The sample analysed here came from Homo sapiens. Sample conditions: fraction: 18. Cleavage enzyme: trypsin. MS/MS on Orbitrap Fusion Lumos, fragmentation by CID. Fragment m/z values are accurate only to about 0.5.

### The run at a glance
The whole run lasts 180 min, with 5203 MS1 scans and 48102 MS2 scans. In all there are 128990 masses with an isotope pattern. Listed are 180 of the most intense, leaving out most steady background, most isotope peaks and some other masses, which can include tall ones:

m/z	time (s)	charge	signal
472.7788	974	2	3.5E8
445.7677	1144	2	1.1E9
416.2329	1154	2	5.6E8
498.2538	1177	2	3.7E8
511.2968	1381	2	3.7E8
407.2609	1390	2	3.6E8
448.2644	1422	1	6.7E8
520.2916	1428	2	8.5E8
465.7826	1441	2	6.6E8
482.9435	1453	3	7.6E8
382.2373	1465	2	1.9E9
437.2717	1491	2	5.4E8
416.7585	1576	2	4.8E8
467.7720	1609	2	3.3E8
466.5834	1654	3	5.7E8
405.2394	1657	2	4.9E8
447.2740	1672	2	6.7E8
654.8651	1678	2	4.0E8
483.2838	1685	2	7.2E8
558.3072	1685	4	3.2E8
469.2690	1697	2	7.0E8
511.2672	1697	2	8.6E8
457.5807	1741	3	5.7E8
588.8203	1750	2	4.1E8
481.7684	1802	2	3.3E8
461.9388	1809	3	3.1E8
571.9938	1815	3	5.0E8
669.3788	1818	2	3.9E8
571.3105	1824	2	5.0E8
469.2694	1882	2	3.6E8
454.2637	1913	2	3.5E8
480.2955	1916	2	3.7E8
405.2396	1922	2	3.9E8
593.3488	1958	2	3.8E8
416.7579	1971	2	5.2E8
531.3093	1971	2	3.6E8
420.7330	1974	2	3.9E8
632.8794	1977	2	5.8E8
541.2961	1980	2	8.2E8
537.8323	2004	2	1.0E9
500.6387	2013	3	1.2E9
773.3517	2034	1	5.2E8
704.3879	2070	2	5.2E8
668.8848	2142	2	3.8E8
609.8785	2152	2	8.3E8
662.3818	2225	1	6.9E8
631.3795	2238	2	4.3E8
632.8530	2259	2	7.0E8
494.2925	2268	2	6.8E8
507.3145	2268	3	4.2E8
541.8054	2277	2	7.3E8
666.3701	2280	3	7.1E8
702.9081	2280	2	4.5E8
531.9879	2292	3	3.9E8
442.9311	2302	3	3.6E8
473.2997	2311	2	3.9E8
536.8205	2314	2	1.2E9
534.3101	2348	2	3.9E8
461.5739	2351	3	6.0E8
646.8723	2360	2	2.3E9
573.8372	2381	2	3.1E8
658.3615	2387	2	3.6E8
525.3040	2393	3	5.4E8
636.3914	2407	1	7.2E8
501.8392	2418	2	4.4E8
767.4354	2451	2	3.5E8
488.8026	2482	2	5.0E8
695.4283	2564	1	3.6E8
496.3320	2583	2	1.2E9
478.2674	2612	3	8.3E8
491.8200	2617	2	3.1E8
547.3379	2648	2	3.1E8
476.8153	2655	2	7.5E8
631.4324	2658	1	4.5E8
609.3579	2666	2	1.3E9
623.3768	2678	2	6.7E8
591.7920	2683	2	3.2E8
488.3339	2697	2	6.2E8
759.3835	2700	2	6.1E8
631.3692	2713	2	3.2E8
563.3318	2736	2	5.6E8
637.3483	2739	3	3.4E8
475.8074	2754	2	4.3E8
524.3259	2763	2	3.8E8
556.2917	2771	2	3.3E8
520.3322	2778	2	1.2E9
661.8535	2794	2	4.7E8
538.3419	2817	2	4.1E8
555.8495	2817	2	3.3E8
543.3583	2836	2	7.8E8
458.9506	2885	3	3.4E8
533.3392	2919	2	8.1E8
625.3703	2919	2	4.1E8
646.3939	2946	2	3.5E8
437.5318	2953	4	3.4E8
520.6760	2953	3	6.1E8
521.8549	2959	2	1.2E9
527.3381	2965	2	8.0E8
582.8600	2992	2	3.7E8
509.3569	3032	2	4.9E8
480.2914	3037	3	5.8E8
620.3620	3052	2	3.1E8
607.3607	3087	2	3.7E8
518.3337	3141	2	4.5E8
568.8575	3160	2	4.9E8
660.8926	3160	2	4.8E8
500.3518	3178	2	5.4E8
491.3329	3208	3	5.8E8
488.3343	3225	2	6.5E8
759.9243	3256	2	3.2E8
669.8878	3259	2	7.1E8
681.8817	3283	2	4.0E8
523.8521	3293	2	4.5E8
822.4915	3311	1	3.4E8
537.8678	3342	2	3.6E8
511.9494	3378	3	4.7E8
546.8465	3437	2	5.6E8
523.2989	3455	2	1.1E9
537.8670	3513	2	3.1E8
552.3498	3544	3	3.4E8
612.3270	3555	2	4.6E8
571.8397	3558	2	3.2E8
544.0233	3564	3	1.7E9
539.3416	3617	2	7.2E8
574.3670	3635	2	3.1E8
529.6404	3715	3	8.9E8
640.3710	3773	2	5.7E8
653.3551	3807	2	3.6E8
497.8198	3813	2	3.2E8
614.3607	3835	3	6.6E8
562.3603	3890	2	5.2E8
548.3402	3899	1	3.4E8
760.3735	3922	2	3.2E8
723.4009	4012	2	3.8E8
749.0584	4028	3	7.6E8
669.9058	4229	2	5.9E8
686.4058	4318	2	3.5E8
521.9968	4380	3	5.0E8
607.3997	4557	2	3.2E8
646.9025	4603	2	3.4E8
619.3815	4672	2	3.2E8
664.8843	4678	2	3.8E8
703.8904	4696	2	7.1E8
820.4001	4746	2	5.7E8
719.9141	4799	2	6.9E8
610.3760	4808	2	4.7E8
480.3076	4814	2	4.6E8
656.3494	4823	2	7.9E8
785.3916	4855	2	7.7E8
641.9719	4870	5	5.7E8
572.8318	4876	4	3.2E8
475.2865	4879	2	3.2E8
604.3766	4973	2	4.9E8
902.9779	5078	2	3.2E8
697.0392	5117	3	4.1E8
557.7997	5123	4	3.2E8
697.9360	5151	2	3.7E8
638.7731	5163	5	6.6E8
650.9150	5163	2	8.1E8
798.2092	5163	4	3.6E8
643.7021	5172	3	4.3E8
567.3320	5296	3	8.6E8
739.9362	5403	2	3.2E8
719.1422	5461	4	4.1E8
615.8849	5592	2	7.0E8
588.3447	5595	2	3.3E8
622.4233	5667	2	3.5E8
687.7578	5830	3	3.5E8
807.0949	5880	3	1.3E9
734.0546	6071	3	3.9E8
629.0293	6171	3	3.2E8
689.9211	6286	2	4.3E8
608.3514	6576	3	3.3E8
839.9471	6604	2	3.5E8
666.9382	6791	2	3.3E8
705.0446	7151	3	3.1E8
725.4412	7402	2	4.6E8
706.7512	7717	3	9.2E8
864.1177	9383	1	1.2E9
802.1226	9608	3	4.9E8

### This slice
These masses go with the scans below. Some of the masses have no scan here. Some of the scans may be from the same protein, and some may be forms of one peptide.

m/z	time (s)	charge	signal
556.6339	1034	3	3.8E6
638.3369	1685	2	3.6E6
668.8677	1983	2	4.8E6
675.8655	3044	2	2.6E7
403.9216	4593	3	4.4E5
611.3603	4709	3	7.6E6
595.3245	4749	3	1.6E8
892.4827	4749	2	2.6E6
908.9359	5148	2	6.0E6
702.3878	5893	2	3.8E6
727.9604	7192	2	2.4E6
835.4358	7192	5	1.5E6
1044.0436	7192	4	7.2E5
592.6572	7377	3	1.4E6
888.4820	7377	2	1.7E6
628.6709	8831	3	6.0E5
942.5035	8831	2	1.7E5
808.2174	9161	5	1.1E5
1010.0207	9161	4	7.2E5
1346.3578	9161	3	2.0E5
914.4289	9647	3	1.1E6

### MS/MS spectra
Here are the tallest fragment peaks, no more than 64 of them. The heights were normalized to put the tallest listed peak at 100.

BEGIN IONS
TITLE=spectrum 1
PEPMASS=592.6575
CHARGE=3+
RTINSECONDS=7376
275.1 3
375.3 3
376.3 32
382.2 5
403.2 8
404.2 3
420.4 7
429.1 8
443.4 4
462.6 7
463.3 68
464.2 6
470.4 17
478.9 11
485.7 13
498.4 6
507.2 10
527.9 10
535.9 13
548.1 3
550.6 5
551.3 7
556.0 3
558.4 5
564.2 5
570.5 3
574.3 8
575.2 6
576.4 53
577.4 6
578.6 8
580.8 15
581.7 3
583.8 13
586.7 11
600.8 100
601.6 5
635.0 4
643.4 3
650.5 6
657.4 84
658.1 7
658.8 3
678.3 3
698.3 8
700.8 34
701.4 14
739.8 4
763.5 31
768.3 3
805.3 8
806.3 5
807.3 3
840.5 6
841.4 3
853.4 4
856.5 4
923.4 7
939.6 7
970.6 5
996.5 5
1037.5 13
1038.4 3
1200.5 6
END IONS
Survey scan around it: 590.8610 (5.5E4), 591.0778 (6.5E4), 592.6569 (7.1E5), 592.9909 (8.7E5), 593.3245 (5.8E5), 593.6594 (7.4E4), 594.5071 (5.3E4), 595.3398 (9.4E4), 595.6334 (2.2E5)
Candidates, best first:
#1 [TMT6plex]-FC[Carbamidomethyl]LIC[Carbamidomethyl]NYLSK[TMT6plex] - 99%
Fragment assignments: y1 376.3, y2 463.3, y3 576.4, y6^2 507.2, b3 650.5, b4 763.5, b5 923.4, b6 1037.5, b7 1200.5, b7^2 600.8, b8^2 657.4, y3-H2O 558.4, b9^2 or y9^2 700.8, prec-H2O^3 586.7, y2+i 464.2, y3+i 577.4, b6+i 1038.4

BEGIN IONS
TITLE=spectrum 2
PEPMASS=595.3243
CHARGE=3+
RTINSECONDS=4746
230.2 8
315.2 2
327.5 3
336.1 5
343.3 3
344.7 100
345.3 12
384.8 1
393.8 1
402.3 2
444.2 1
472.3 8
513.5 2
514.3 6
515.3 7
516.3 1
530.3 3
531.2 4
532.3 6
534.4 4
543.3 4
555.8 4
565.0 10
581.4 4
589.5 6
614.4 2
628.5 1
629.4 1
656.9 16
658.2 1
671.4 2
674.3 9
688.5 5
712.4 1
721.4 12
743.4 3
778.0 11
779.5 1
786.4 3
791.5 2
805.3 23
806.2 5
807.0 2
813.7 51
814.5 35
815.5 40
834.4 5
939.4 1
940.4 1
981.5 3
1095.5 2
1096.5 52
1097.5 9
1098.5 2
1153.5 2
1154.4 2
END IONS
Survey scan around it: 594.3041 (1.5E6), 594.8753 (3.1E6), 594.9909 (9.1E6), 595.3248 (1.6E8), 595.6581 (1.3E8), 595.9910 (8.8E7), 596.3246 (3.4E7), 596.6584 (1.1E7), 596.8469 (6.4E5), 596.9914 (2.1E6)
Candidates, best first:
#1 [TMT6plex]-LEAMC[Carbamidomethyl]FDGVK[TMT6plex]R - 99%
Fragment assignments: y2 532.3, y4 688.5, y4^2 344.7, y5^2 402.3, y7^2 555.8, y9^2 656.9, y10^2 721.4, b1 343.3, b2 472.3, b3 543.3, b4 674.3, b5 834.4, b6 981.5, b7 1096.5, b8 1153.5, b10^2 805.3, y2-H2O 514.3, y4-NH3 671.4, y5-NH3 786.4, a1 315.2, prec-H2O^3 589.5, b7+i 1097.5

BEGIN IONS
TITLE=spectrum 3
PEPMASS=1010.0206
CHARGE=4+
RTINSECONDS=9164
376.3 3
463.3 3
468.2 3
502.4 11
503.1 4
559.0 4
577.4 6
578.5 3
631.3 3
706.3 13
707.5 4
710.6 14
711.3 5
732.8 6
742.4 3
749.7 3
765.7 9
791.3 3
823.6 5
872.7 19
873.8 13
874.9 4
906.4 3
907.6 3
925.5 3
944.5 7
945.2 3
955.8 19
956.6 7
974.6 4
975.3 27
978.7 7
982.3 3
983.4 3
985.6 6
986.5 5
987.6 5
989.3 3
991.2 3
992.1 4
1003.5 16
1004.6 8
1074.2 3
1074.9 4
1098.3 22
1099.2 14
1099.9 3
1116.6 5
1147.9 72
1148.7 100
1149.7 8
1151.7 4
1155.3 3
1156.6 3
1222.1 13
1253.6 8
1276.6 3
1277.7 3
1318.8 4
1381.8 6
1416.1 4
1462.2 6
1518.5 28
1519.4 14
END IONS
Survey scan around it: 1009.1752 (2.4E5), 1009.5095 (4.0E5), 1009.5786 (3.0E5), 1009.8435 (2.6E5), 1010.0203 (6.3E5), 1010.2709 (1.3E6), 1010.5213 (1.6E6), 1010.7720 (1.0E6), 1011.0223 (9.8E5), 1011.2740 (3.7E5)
Candidates, best first:
#1 [TMT6plex]-GQYRPSDLLC[Carbamidomethyl]PETYVWVPIEQC[Carbamidomethyl]LPSLENSK[TMT6plex] - 99%
Fragment assignments: y1 376.3, y2 463.3, y3 577.4, y4 706.3, y6 906.4, y7 1003.5, y7^2 502.4, y8 1116.6, y9 1276.6, y13^2 872.7, b10^2 710.6, b14^2 955.8, b16^2 1098.3, b17^2 1147.9, y7-H2O 985.6, y4+i 707.5, y7+i 1004.6, y9+i 1277.7

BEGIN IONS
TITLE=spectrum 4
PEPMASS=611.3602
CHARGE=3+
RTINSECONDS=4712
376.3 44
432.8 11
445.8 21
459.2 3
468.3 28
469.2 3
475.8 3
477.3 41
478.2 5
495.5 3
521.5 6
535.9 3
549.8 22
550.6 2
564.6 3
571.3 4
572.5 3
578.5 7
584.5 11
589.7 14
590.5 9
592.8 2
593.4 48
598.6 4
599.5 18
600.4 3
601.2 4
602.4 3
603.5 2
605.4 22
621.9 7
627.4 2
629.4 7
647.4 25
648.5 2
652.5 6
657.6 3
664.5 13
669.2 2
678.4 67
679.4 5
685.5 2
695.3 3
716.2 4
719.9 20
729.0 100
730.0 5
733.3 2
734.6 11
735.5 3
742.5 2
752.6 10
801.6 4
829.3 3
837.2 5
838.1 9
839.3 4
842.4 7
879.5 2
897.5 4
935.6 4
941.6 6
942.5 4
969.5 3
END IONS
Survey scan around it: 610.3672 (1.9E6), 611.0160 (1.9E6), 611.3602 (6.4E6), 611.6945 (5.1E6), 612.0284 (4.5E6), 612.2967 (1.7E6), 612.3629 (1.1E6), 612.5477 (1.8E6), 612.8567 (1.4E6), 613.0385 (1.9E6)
Candidates, best first:
#1 [TMT6plex]-HLGVVEAYSGLTK[TMT6plex] - 99%
Fragment assignments: y1 376.3, y2 477.3, y3 590.5, y4 647.4, y5 734.6, y6 897.5, b6^2 432.8, b7 935.6, b7^2 468.3, b9^2 593.4, b10^2 621.9, b11^2 678.4, b12^2 729.0, y4-H2O 629.4, b9-H2O^2 584.5, b12-H2O^2 719.9, prec-H2O^3 605.4, y2+i 478.2

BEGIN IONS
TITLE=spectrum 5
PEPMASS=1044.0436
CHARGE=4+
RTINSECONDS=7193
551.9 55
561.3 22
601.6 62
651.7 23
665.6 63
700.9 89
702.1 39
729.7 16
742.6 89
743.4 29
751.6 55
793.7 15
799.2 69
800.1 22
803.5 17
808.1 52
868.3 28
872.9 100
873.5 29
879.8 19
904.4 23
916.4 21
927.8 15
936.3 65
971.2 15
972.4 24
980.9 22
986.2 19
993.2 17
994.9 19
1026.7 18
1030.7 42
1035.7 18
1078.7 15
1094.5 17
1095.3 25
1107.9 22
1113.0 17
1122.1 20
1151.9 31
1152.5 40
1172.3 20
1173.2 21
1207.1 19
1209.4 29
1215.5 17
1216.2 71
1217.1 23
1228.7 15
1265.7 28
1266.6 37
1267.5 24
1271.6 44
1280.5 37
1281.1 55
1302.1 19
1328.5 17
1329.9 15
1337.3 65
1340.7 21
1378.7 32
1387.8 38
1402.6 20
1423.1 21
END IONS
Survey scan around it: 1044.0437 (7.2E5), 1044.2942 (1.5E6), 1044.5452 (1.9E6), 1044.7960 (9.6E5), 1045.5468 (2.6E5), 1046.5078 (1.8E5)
Candidates, best first:
#1 [TMT6plex]-K[TMT6plex]EEQEVQATLESEEVDLNAGLHGNW[Trp->Kynurenin]TLENAK[TMT6plex] - 85%
Fragment assignments: y3 561.3, y5 803.5, y6 904.4, y9 1265.7, y10 1402.6, y15^2 936.3, y18^2 1107.9, y19^2 1172.3, y20^2 1215.5, y21^2 1280.5, y24^2 1423.1, b5^2 551.9, b6^2 601.6, b7^2 665.6, b8^2 700.9, b9^2 751.6, b10^2 808.1, b11^2 872.9, b13^2 980.9, b16^2 1152.5, y7 or b15^2 1094.5, b20^2 or b7 1329.9

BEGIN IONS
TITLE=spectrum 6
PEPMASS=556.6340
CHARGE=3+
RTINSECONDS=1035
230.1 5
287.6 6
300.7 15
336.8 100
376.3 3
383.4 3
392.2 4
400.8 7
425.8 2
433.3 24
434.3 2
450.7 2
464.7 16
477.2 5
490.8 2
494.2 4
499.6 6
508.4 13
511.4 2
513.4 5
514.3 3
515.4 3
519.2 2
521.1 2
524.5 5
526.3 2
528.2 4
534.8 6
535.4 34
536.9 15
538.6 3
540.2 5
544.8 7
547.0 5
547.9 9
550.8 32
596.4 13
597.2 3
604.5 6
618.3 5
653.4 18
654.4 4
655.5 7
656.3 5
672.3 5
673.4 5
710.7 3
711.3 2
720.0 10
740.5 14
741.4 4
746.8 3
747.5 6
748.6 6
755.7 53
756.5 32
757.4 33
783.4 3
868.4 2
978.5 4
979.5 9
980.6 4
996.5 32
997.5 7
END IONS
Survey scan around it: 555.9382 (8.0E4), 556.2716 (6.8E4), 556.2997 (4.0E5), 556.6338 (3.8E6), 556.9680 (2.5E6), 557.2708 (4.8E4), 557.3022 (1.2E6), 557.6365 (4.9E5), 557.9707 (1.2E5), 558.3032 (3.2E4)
Candidates, best first:
#1 [TMT6plex]-GRGGDQQSGYGK[TMT6plex] - 99%
Fragment assignments: y1 376.3, y2 433.3, y3 596.4, y4 653.4, y5 740.5, y6 868.4, y7 996.5, b5 672.3, b5^2 336.8, b6^2 400.8, b7^2 464.7, b8^2 508.4, b9^2 536.9, b10^2 618.3, y7-H2O 978.5, y7-NH3 979.5, prec-H2O^3 550.8, y2+i 434.3, y3+i 597.2, y5+i 741.4, y7-NH3+i 980.6

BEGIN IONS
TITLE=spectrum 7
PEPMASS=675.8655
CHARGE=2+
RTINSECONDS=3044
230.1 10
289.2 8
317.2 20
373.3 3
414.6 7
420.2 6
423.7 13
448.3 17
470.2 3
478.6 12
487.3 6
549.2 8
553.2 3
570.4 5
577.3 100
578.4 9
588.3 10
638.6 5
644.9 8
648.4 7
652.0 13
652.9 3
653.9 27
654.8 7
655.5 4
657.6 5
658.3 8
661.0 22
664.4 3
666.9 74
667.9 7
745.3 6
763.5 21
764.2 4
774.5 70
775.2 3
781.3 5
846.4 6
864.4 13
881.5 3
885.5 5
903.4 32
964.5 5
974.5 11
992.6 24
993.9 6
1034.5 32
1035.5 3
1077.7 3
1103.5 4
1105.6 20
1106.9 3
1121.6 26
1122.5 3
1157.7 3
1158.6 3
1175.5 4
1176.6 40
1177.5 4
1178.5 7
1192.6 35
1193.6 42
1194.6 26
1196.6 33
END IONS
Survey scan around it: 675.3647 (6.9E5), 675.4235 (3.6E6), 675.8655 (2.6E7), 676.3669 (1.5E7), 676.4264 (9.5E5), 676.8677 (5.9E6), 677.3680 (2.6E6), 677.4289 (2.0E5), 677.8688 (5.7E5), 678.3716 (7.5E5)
Candidates, best first:
#1 [TMT6plex]-SMEVSTQLAR - 99%
Fragment assignments: y4 487.3, y5 588.3, y7 774.5, y8 903.4, y9 1034.5, b1 317.2, b2 448.3, b3 577.3, b5 763.5, b6 864.4, b7 992.6, b8 1105.6, b9 1176.6, y4-NH3 470.2, y5-H2O 570.4, y8-H2O 885.5, b5-H2O 745.3, b6-H2O 846.4, b7-H2O 974.5, b9-H2O 1158.6, a1 289.2, a2 420.2, a3 549.2, a4 648.4, a7 964.5, a8 1077.7, b4-H2O or y6-NH3 658.3, prec-H2O^2 666.9, b3+i 578.4, y9+i 1035.5, b9+i 1177.5

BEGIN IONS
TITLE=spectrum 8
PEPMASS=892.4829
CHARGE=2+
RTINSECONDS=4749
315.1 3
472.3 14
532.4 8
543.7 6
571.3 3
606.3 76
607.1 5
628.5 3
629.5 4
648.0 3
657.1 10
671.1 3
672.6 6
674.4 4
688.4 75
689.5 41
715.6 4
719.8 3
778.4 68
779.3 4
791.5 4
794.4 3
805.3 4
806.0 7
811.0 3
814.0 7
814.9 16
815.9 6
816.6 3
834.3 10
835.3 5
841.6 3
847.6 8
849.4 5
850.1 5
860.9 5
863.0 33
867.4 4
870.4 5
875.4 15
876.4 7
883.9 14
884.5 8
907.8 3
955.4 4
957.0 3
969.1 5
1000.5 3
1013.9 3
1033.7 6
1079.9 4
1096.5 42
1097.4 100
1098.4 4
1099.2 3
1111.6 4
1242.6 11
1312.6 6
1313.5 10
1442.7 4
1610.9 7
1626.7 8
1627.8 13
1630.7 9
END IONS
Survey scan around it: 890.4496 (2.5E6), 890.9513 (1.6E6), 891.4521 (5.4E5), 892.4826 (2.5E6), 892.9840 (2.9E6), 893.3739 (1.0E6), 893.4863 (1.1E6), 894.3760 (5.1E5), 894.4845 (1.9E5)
Same neutral mass as scan 2, in a different charge state and at about the same time. Shared peaks include scan 2's b2, b4, b5, b7, y2, y4 and y9^2.
Candidates, best first:
#1 [TMT6plex]-LEAMC[Carbamidomethyl]FDGVK[TMT6plex]R - 99%
Fragment assignments: y2 532.4, y4 688.4, y9 1312.6, y9^2 657.1, b2 472.3, b4 674.4, b5 834.3, b7 1096.5, b5-H2O 816.6, a1 315.1, y4+i 689.5, b5+i 835.3

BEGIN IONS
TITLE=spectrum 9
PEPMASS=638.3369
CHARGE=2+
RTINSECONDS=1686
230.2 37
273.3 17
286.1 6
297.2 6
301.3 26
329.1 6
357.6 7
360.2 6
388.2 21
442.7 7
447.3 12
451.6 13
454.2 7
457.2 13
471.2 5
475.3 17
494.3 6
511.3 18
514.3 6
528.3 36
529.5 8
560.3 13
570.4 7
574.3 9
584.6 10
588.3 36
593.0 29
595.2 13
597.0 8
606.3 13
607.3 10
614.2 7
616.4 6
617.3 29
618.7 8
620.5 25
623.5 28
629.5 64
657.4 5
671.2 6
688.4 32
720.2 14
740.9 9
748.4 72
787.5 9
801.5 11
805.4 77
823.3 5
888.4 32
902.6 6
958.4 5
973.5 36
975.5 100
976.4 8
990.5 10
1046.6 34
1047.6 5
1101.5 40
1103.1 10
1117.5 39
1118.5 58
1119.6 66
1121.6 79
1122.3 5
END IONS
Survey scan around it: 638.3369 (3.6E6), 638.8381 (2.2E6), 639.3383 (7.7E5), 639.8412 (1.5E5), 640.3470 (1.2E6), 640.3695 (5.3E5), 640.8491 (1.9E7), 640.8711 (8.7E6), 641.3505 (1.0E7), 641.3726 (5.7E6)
Candidates, best first:
#1 [TMT6plex]-ASSLC[Carbamidomethyl]GPAQR - 99%
Fragment assignments: y4 471.2, y5 528.3, y6 688.4, y7 801.5, y8 888.4, y9 975.5, b1 301.3, b2 388.2, b3 475.3, b4 588.3, b5 748.4, b6 805.4, b7 902.6, b8 973.5, b9 1101.5, y4-NH3 454.2, y5-NH3 511.3, y6-NH3 671.2, y9-NH3 958.4, b3-H2O 457.2, b4-H2O 570.4, a1 273.3, a2 360.2, a3 447.3, prec-H2O^2 629.5, y5+i 529.5, y9+i 976.4

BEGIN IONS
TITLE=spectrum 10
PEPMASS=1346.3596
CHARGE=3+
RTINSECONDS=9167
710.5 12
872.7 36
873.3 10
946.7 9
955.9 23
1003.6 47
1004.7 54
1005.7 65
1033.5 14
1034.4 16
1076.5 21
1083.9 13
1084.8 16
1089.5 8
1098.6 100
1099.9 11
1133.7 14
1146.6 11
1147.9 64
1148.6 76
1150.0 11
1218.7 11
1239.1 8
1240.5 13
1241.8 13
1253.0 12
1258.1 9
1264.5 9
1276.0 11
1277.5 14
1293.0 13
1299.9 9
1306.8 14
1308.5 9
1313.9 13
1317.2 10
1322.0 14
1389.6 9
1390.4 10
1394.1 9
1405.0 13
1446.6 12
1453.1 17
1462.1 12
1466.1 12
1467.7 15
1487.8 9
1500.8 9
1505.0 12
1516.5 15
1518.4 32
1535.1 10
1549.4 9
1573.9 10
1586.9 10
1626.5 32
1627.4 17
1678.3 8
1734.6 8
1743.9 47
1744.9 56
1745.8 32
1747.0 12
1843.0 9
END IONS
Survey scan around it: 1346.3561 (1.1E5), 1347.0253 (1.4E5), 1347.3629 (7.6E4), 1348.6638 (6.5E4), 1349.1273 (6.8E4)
Same neutral mass as scan 3, at another charge and at about the same time. Recurring here: scan 3's b10^2, b17^2, y7 and y13^2.
Candidates, best first:
#1 [TMT6plex]-GQYRPSDLLC[Carbamidomethyl]PETYVWVPIEQC[Carbamidomethyl]LPSLENSK[TMT6plex] - 90%
Fragment assignments: y7 1003.6, y13 1743.9, y13^2 872.7, y14 1843.0, y21^2 1389.6, y22^2 1446.6, b7 1033.5, b8 1146.6, b10^2 710.5, b15^2 1004.7, b17^2 1147.9, b20^2 1317.2, y13+i 1744.9

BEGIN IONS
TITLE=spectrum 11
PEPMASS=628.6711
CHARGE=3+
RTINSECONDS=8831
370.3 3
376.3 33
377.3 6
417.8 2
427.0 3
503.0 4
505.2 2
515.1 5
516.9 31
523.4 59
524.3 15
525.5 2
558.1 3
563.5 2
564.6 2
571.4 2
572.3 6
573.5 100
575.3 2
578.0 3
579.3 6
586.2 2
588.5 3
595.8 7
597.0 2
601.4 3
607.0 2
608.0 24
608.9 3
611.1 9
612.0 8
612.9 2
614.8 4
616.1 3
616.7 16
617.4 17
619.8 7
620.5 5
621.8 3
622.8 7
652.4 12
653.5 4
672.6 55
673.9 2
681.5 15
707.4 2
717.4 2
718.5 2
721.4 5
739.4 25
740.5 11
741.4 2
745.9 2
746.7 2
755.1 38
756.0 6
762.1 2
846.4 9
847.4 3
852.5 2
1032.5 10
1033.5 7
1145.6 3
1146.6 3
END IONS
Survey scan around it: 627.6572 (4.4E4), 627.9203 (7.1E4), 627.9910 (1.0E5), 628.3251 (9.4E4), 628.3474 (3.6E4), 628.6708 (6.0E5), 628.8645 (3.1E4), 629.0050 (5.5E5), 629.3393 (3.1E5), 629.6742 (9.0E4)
Candidates, best first:
#1 [TMT6plex]-C[Carbamidomethyl]VVEEWLSEFK[TMT6plex] - 99%
Fragment assignments: y1 376.3, y2 523.4, y3 652.4, y4 739.4, y4^2 370.3, y5 852.5, y5^2 427.0, b4 717.4, b5 846.4, b6 1032.5, b6^2 516.9, b7 1145.6, b7^2 573.5, b8^2 616.7, b9^2 681.5, b10^2 755.1, y4-H2O 721.4, b8-H2O^2 608.0, b9-H2O^2 672.6, y1+i 377.3, y2+i 524.3, y3+i 653.5, y4+i 740.5, b5+i 847.4, b6+i 1033.5

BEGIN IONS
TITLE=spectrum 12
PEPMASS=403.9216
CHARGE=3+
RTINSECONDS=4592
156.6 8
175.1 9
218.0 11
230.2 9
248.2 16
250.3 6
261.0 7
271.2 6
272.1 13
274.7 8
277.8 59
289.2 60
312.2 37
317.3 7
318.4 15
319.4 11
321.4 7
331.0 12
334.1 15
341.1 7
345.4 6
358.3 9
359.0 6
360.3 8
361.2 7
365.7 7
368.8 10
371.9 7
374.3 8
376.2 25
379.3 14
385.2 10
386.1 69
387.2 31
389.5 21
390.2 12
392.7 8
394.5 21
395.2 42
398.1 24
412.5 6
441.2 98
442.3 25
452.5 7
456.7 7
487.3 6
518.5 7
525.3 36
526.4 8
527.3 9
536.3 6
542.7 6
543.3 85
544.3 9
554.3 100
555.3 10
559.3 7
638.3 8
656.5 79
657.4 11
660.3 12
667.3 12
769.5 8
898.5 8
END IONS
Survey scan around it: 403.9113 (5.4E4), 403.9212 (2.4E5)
Candidates, best first:
#1 [TMT6plex]-LVTILEHR - 99%
Fragment assignments: y1 175.1, y2 312.2, y2^2 156.6, y3 441.2, y4 554.3, y4^2 277.8, y5 667.3, y5^2 334.1, b3 543.3, b4 656.5, b5 769.5, b6 898.5, b7^2 518.5, y4-H2O 536.3, b3-H2O 525.3, b5^2 or y6^2 385.2, prec-H2O^3 398.1, b3-H2O+i 526.4, b3+i 544.3, y4+i 555.3, b4+i 657.4

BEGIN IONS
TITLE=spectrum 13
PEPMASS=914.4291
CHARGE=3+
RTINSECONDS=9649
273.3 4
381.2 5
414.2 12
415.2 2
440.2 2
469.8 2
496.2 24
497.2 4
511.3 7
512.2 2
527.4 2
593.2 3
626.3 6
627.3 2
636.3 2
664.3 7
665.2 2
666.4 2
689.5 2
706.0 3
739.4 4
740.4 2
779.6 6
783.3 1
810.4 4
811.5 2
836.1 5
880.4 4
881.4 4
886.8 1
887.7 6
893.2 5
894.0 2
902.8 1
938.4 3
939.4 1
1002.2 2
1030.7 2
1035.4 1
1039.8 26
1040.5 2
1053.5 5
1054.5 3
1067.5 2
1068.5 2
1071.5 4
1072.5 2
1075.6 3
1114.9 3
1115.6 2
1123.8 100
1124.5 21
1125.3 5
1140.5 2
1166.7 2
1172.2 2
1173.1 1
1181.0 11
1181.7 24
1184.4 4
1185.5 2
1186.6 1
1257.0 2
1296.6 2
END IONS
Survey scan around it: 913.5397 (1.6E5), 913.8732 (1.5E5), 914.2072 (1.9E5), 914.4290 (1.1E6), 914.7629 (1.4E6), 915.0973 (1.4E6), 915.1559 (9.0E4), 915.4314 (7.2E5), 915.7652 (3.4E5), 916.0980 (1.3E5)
Candidates, best first:
#1 [TMT6plex]-C[Trioxidation]DPAPFYLFDEIDQALDAQHR - 90%
Fragment assignments: y4 511.3, y5 626.3, y6 739.4, y7 810.4, y8 938.4, y9 1053.5, y12^2 706.0, y17^2 1039.8, y19^2 1123.8, y20^2 1181.0, b1 381.2, b2 496.2, b3 593.2, b4 664.3, b7 1071.5, a4 636.3, a6 880.4, b2+i 497.2, y4+i 512.2, y5+i 627.3, b4+i 665.2, y6+i 740.4, y7+i 811.5, y8+i 939.4, y9+i 1054.5, b7+i 1072.5

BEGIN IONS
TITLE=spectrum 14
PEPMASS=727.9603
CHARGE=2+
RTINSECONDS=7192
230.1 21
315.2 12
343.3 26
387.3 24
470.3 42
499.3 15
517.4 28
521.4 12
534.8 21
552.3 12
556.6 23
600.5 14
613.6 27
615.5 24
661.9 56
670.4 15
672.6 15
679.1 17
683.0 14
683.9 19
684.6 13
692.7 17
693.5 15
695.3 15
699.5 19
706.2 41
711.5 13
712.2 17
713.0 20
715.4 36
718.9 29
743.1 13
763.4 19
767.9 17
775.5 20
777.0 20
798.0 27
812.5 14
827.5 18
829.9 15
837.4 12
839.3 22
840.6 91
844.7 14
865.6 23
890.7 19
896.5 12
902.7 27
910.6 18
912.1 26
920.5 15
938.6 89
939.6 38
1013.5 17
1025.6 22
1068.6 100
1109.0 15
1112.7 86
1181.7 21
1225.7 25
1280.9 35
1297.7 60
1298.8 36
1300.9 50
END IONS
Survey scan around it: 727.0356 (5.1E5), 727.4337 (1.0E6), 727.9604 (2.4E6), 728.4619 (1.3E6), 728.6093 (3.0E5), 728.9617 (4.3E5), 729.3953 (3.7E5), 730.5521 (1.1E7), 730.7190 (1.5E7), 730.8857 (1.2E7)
Candidates, best first:
#1 [TMT6plex]-LSSPLIVEIVR - 99%
Fragment assignments: y3 387.3, y5 615.5, y8 938.6, y8^2 470.3, y9 1025.6, y10 1112.7, b1 343.3, b3 517.4, b6 840.6, b8 1068.6, b9 1181.7, b10 1280.9, y6-NH3 711.5, a1 315.2, a5 699.5, b3-H2O or y4-NH3 499.3, prec-H2O^2 718.9

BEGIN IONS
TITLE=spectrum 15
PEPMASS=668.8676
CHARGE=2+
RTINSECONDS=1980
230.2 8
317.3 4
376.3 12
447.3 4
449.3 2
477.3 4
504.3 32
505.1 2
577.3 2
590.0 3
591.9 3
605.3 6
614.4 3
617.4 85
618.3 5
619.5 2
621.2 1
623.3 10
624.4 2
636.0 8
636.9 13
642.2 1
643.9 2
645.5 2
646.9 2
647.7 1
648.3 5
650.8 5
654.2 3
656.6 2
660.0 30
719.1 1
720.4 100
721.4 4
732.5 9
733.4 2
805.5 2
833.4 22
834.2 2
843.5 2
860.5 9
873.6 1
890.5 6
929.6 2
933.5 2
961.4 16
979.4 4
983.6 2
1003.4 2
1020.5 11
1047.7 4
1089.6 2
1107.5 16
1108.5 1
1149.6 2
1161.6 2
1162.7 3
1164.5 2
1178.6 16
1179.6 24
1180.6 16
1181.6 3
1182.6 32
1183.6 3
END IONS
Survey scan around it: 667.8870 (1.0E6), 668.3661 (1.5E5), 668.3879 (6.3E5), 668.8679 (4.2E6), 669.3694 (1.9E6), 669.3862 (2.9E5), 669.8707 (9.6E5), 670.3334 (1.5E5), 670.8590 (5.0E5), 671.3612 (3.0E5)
Candidates, best first:
#1 [TMT6plex]-SSWENQK[TMT6plex] - 80%
Fragment assignments: y1 376.3, y2 504.3, y6 1020.5, b1 317.3, b5 833.4, b6 961.4, prec-H2O^2 660.0, y2+i 505.1, b5+i 834.2

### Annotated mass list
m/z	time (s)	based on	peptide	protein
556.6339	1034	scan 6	[TMT6plex]-GRGGDQQSGYGK[TMT6plex]	HNRNPD
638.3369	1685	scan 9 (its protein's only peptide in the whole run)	[TMT6plex]-ASSLC[Carbamidomethyl]GPAQR	ARHGAP27 (rests on one peptide)
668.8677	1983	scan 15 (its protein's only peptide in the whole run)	[TMT6plex]-SSWENQK[TMT6plex] (uncertain)	NRAP, if the peptide is right (rests on one peptide)
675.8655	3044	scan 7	[TMT6plex]-SMEVSTQLAR	SMC3
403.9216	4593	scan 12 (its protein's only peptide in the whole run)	[TMT6plex]-LVTILEHR	XRCC2 (rests on one peptide)
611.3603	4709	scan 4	[TMT6plex]-HLGVVEAYSGLTK[TMT6plex]	DHX9
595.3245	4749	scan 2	[TMT6plex]-LEAMC[Carbamidomethyl]FDGVK[TMT6plex]R	EIF1AX
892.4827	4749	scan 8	[TMT6plex]-LEAMC[Carbamidomethyl]FDGVK[TMT6plex]R	EIF1AX
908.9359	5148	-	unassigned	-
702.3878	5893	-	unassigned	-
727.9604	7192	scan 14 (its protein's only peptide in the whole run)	[TMT6plex]-LSSPLIVEIVR	LZTR1 (rests on one peptide)
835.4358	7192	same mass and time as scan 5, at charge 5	[TMT6plex]-K[TMT6plex]EEQEVQATLESEEVDLNAGLHGNW[Trp->Kynurenin]TLENAK[TMT6plex]	DHX9
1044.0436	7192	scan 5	[TMT6plex]-K[TMT6plex]EEQEVQATLESEEVDLNAGLHGNW[Trp->Kynurenin]TLENAK[TMT6plex]	DHX9
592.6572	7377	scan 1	[TMT6plex]-FC[Carbamidomethyl]LIC[Carbamidomethyl]NYLSK[TMT6plex]	RFC5
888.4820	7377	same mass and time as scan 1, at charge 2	[TMT6plex]-FC[Carbamidomethyl]LIC[Carbamidomethyl]NYLSK[TMT6plex]	RFC5
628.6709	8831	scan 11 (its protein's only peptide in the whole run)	[TMT6plex]-C[Carbamidomethyl]VVEEWLSEFK[TMT6plex]	HYCC2 (rests on one peptide)
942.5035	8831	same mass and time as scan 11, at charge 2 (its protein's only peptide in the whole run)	[TMT6plex]-C[Carbamidomethyl]VVEEWLSEFK[TMT6plex]	HYCC2 (rests on one peptide)
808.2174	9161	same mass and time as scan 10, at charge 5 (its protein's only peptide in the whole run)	[TMT6plex]-GQYRPSDLLC[Carbamidomethyl]PETYVWVPIEQC[Carbamidomethyl]LPSLENSK[TMT6plex]	ATE1 (rests on one peptide)
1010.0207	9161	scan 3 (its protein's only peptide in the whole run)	[TMT6plex]-GQYRPSDLLC[Carbamidomethyl]PETYVWVPIEQC[Carbamidomethyl]LPSLENSK[TMT6plex]	ATE1 (rests on one peptide)
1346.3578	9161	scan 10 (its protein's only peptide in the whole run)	[TMT6plex]-GQYRPSDLLC[Carbamidomethyl]PETYVWVPIEQC[Carbamidomethyl]LPSLENSK[TMT6plex]	ATE1 (rests on one peptide)
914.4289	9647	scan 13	[TMT6plex]-C[Trioxidation]DPAPFYLFDEIDQALDAQHR	SMC3

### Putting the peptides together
- Scans 4 and 5: 2 peptides of ATP-dependent RNA helicase A (DHX9, Q08211). These scans cover residues 152-182 and 252-264 of its 1270 residues.
- Scans 7 and 13: 2 peptides of Structural maintenance of chromosomes protein 3 (SMC3, Q9UQE7). These scans cover residues 635-644 and 1134-1154 of its 1217 residues.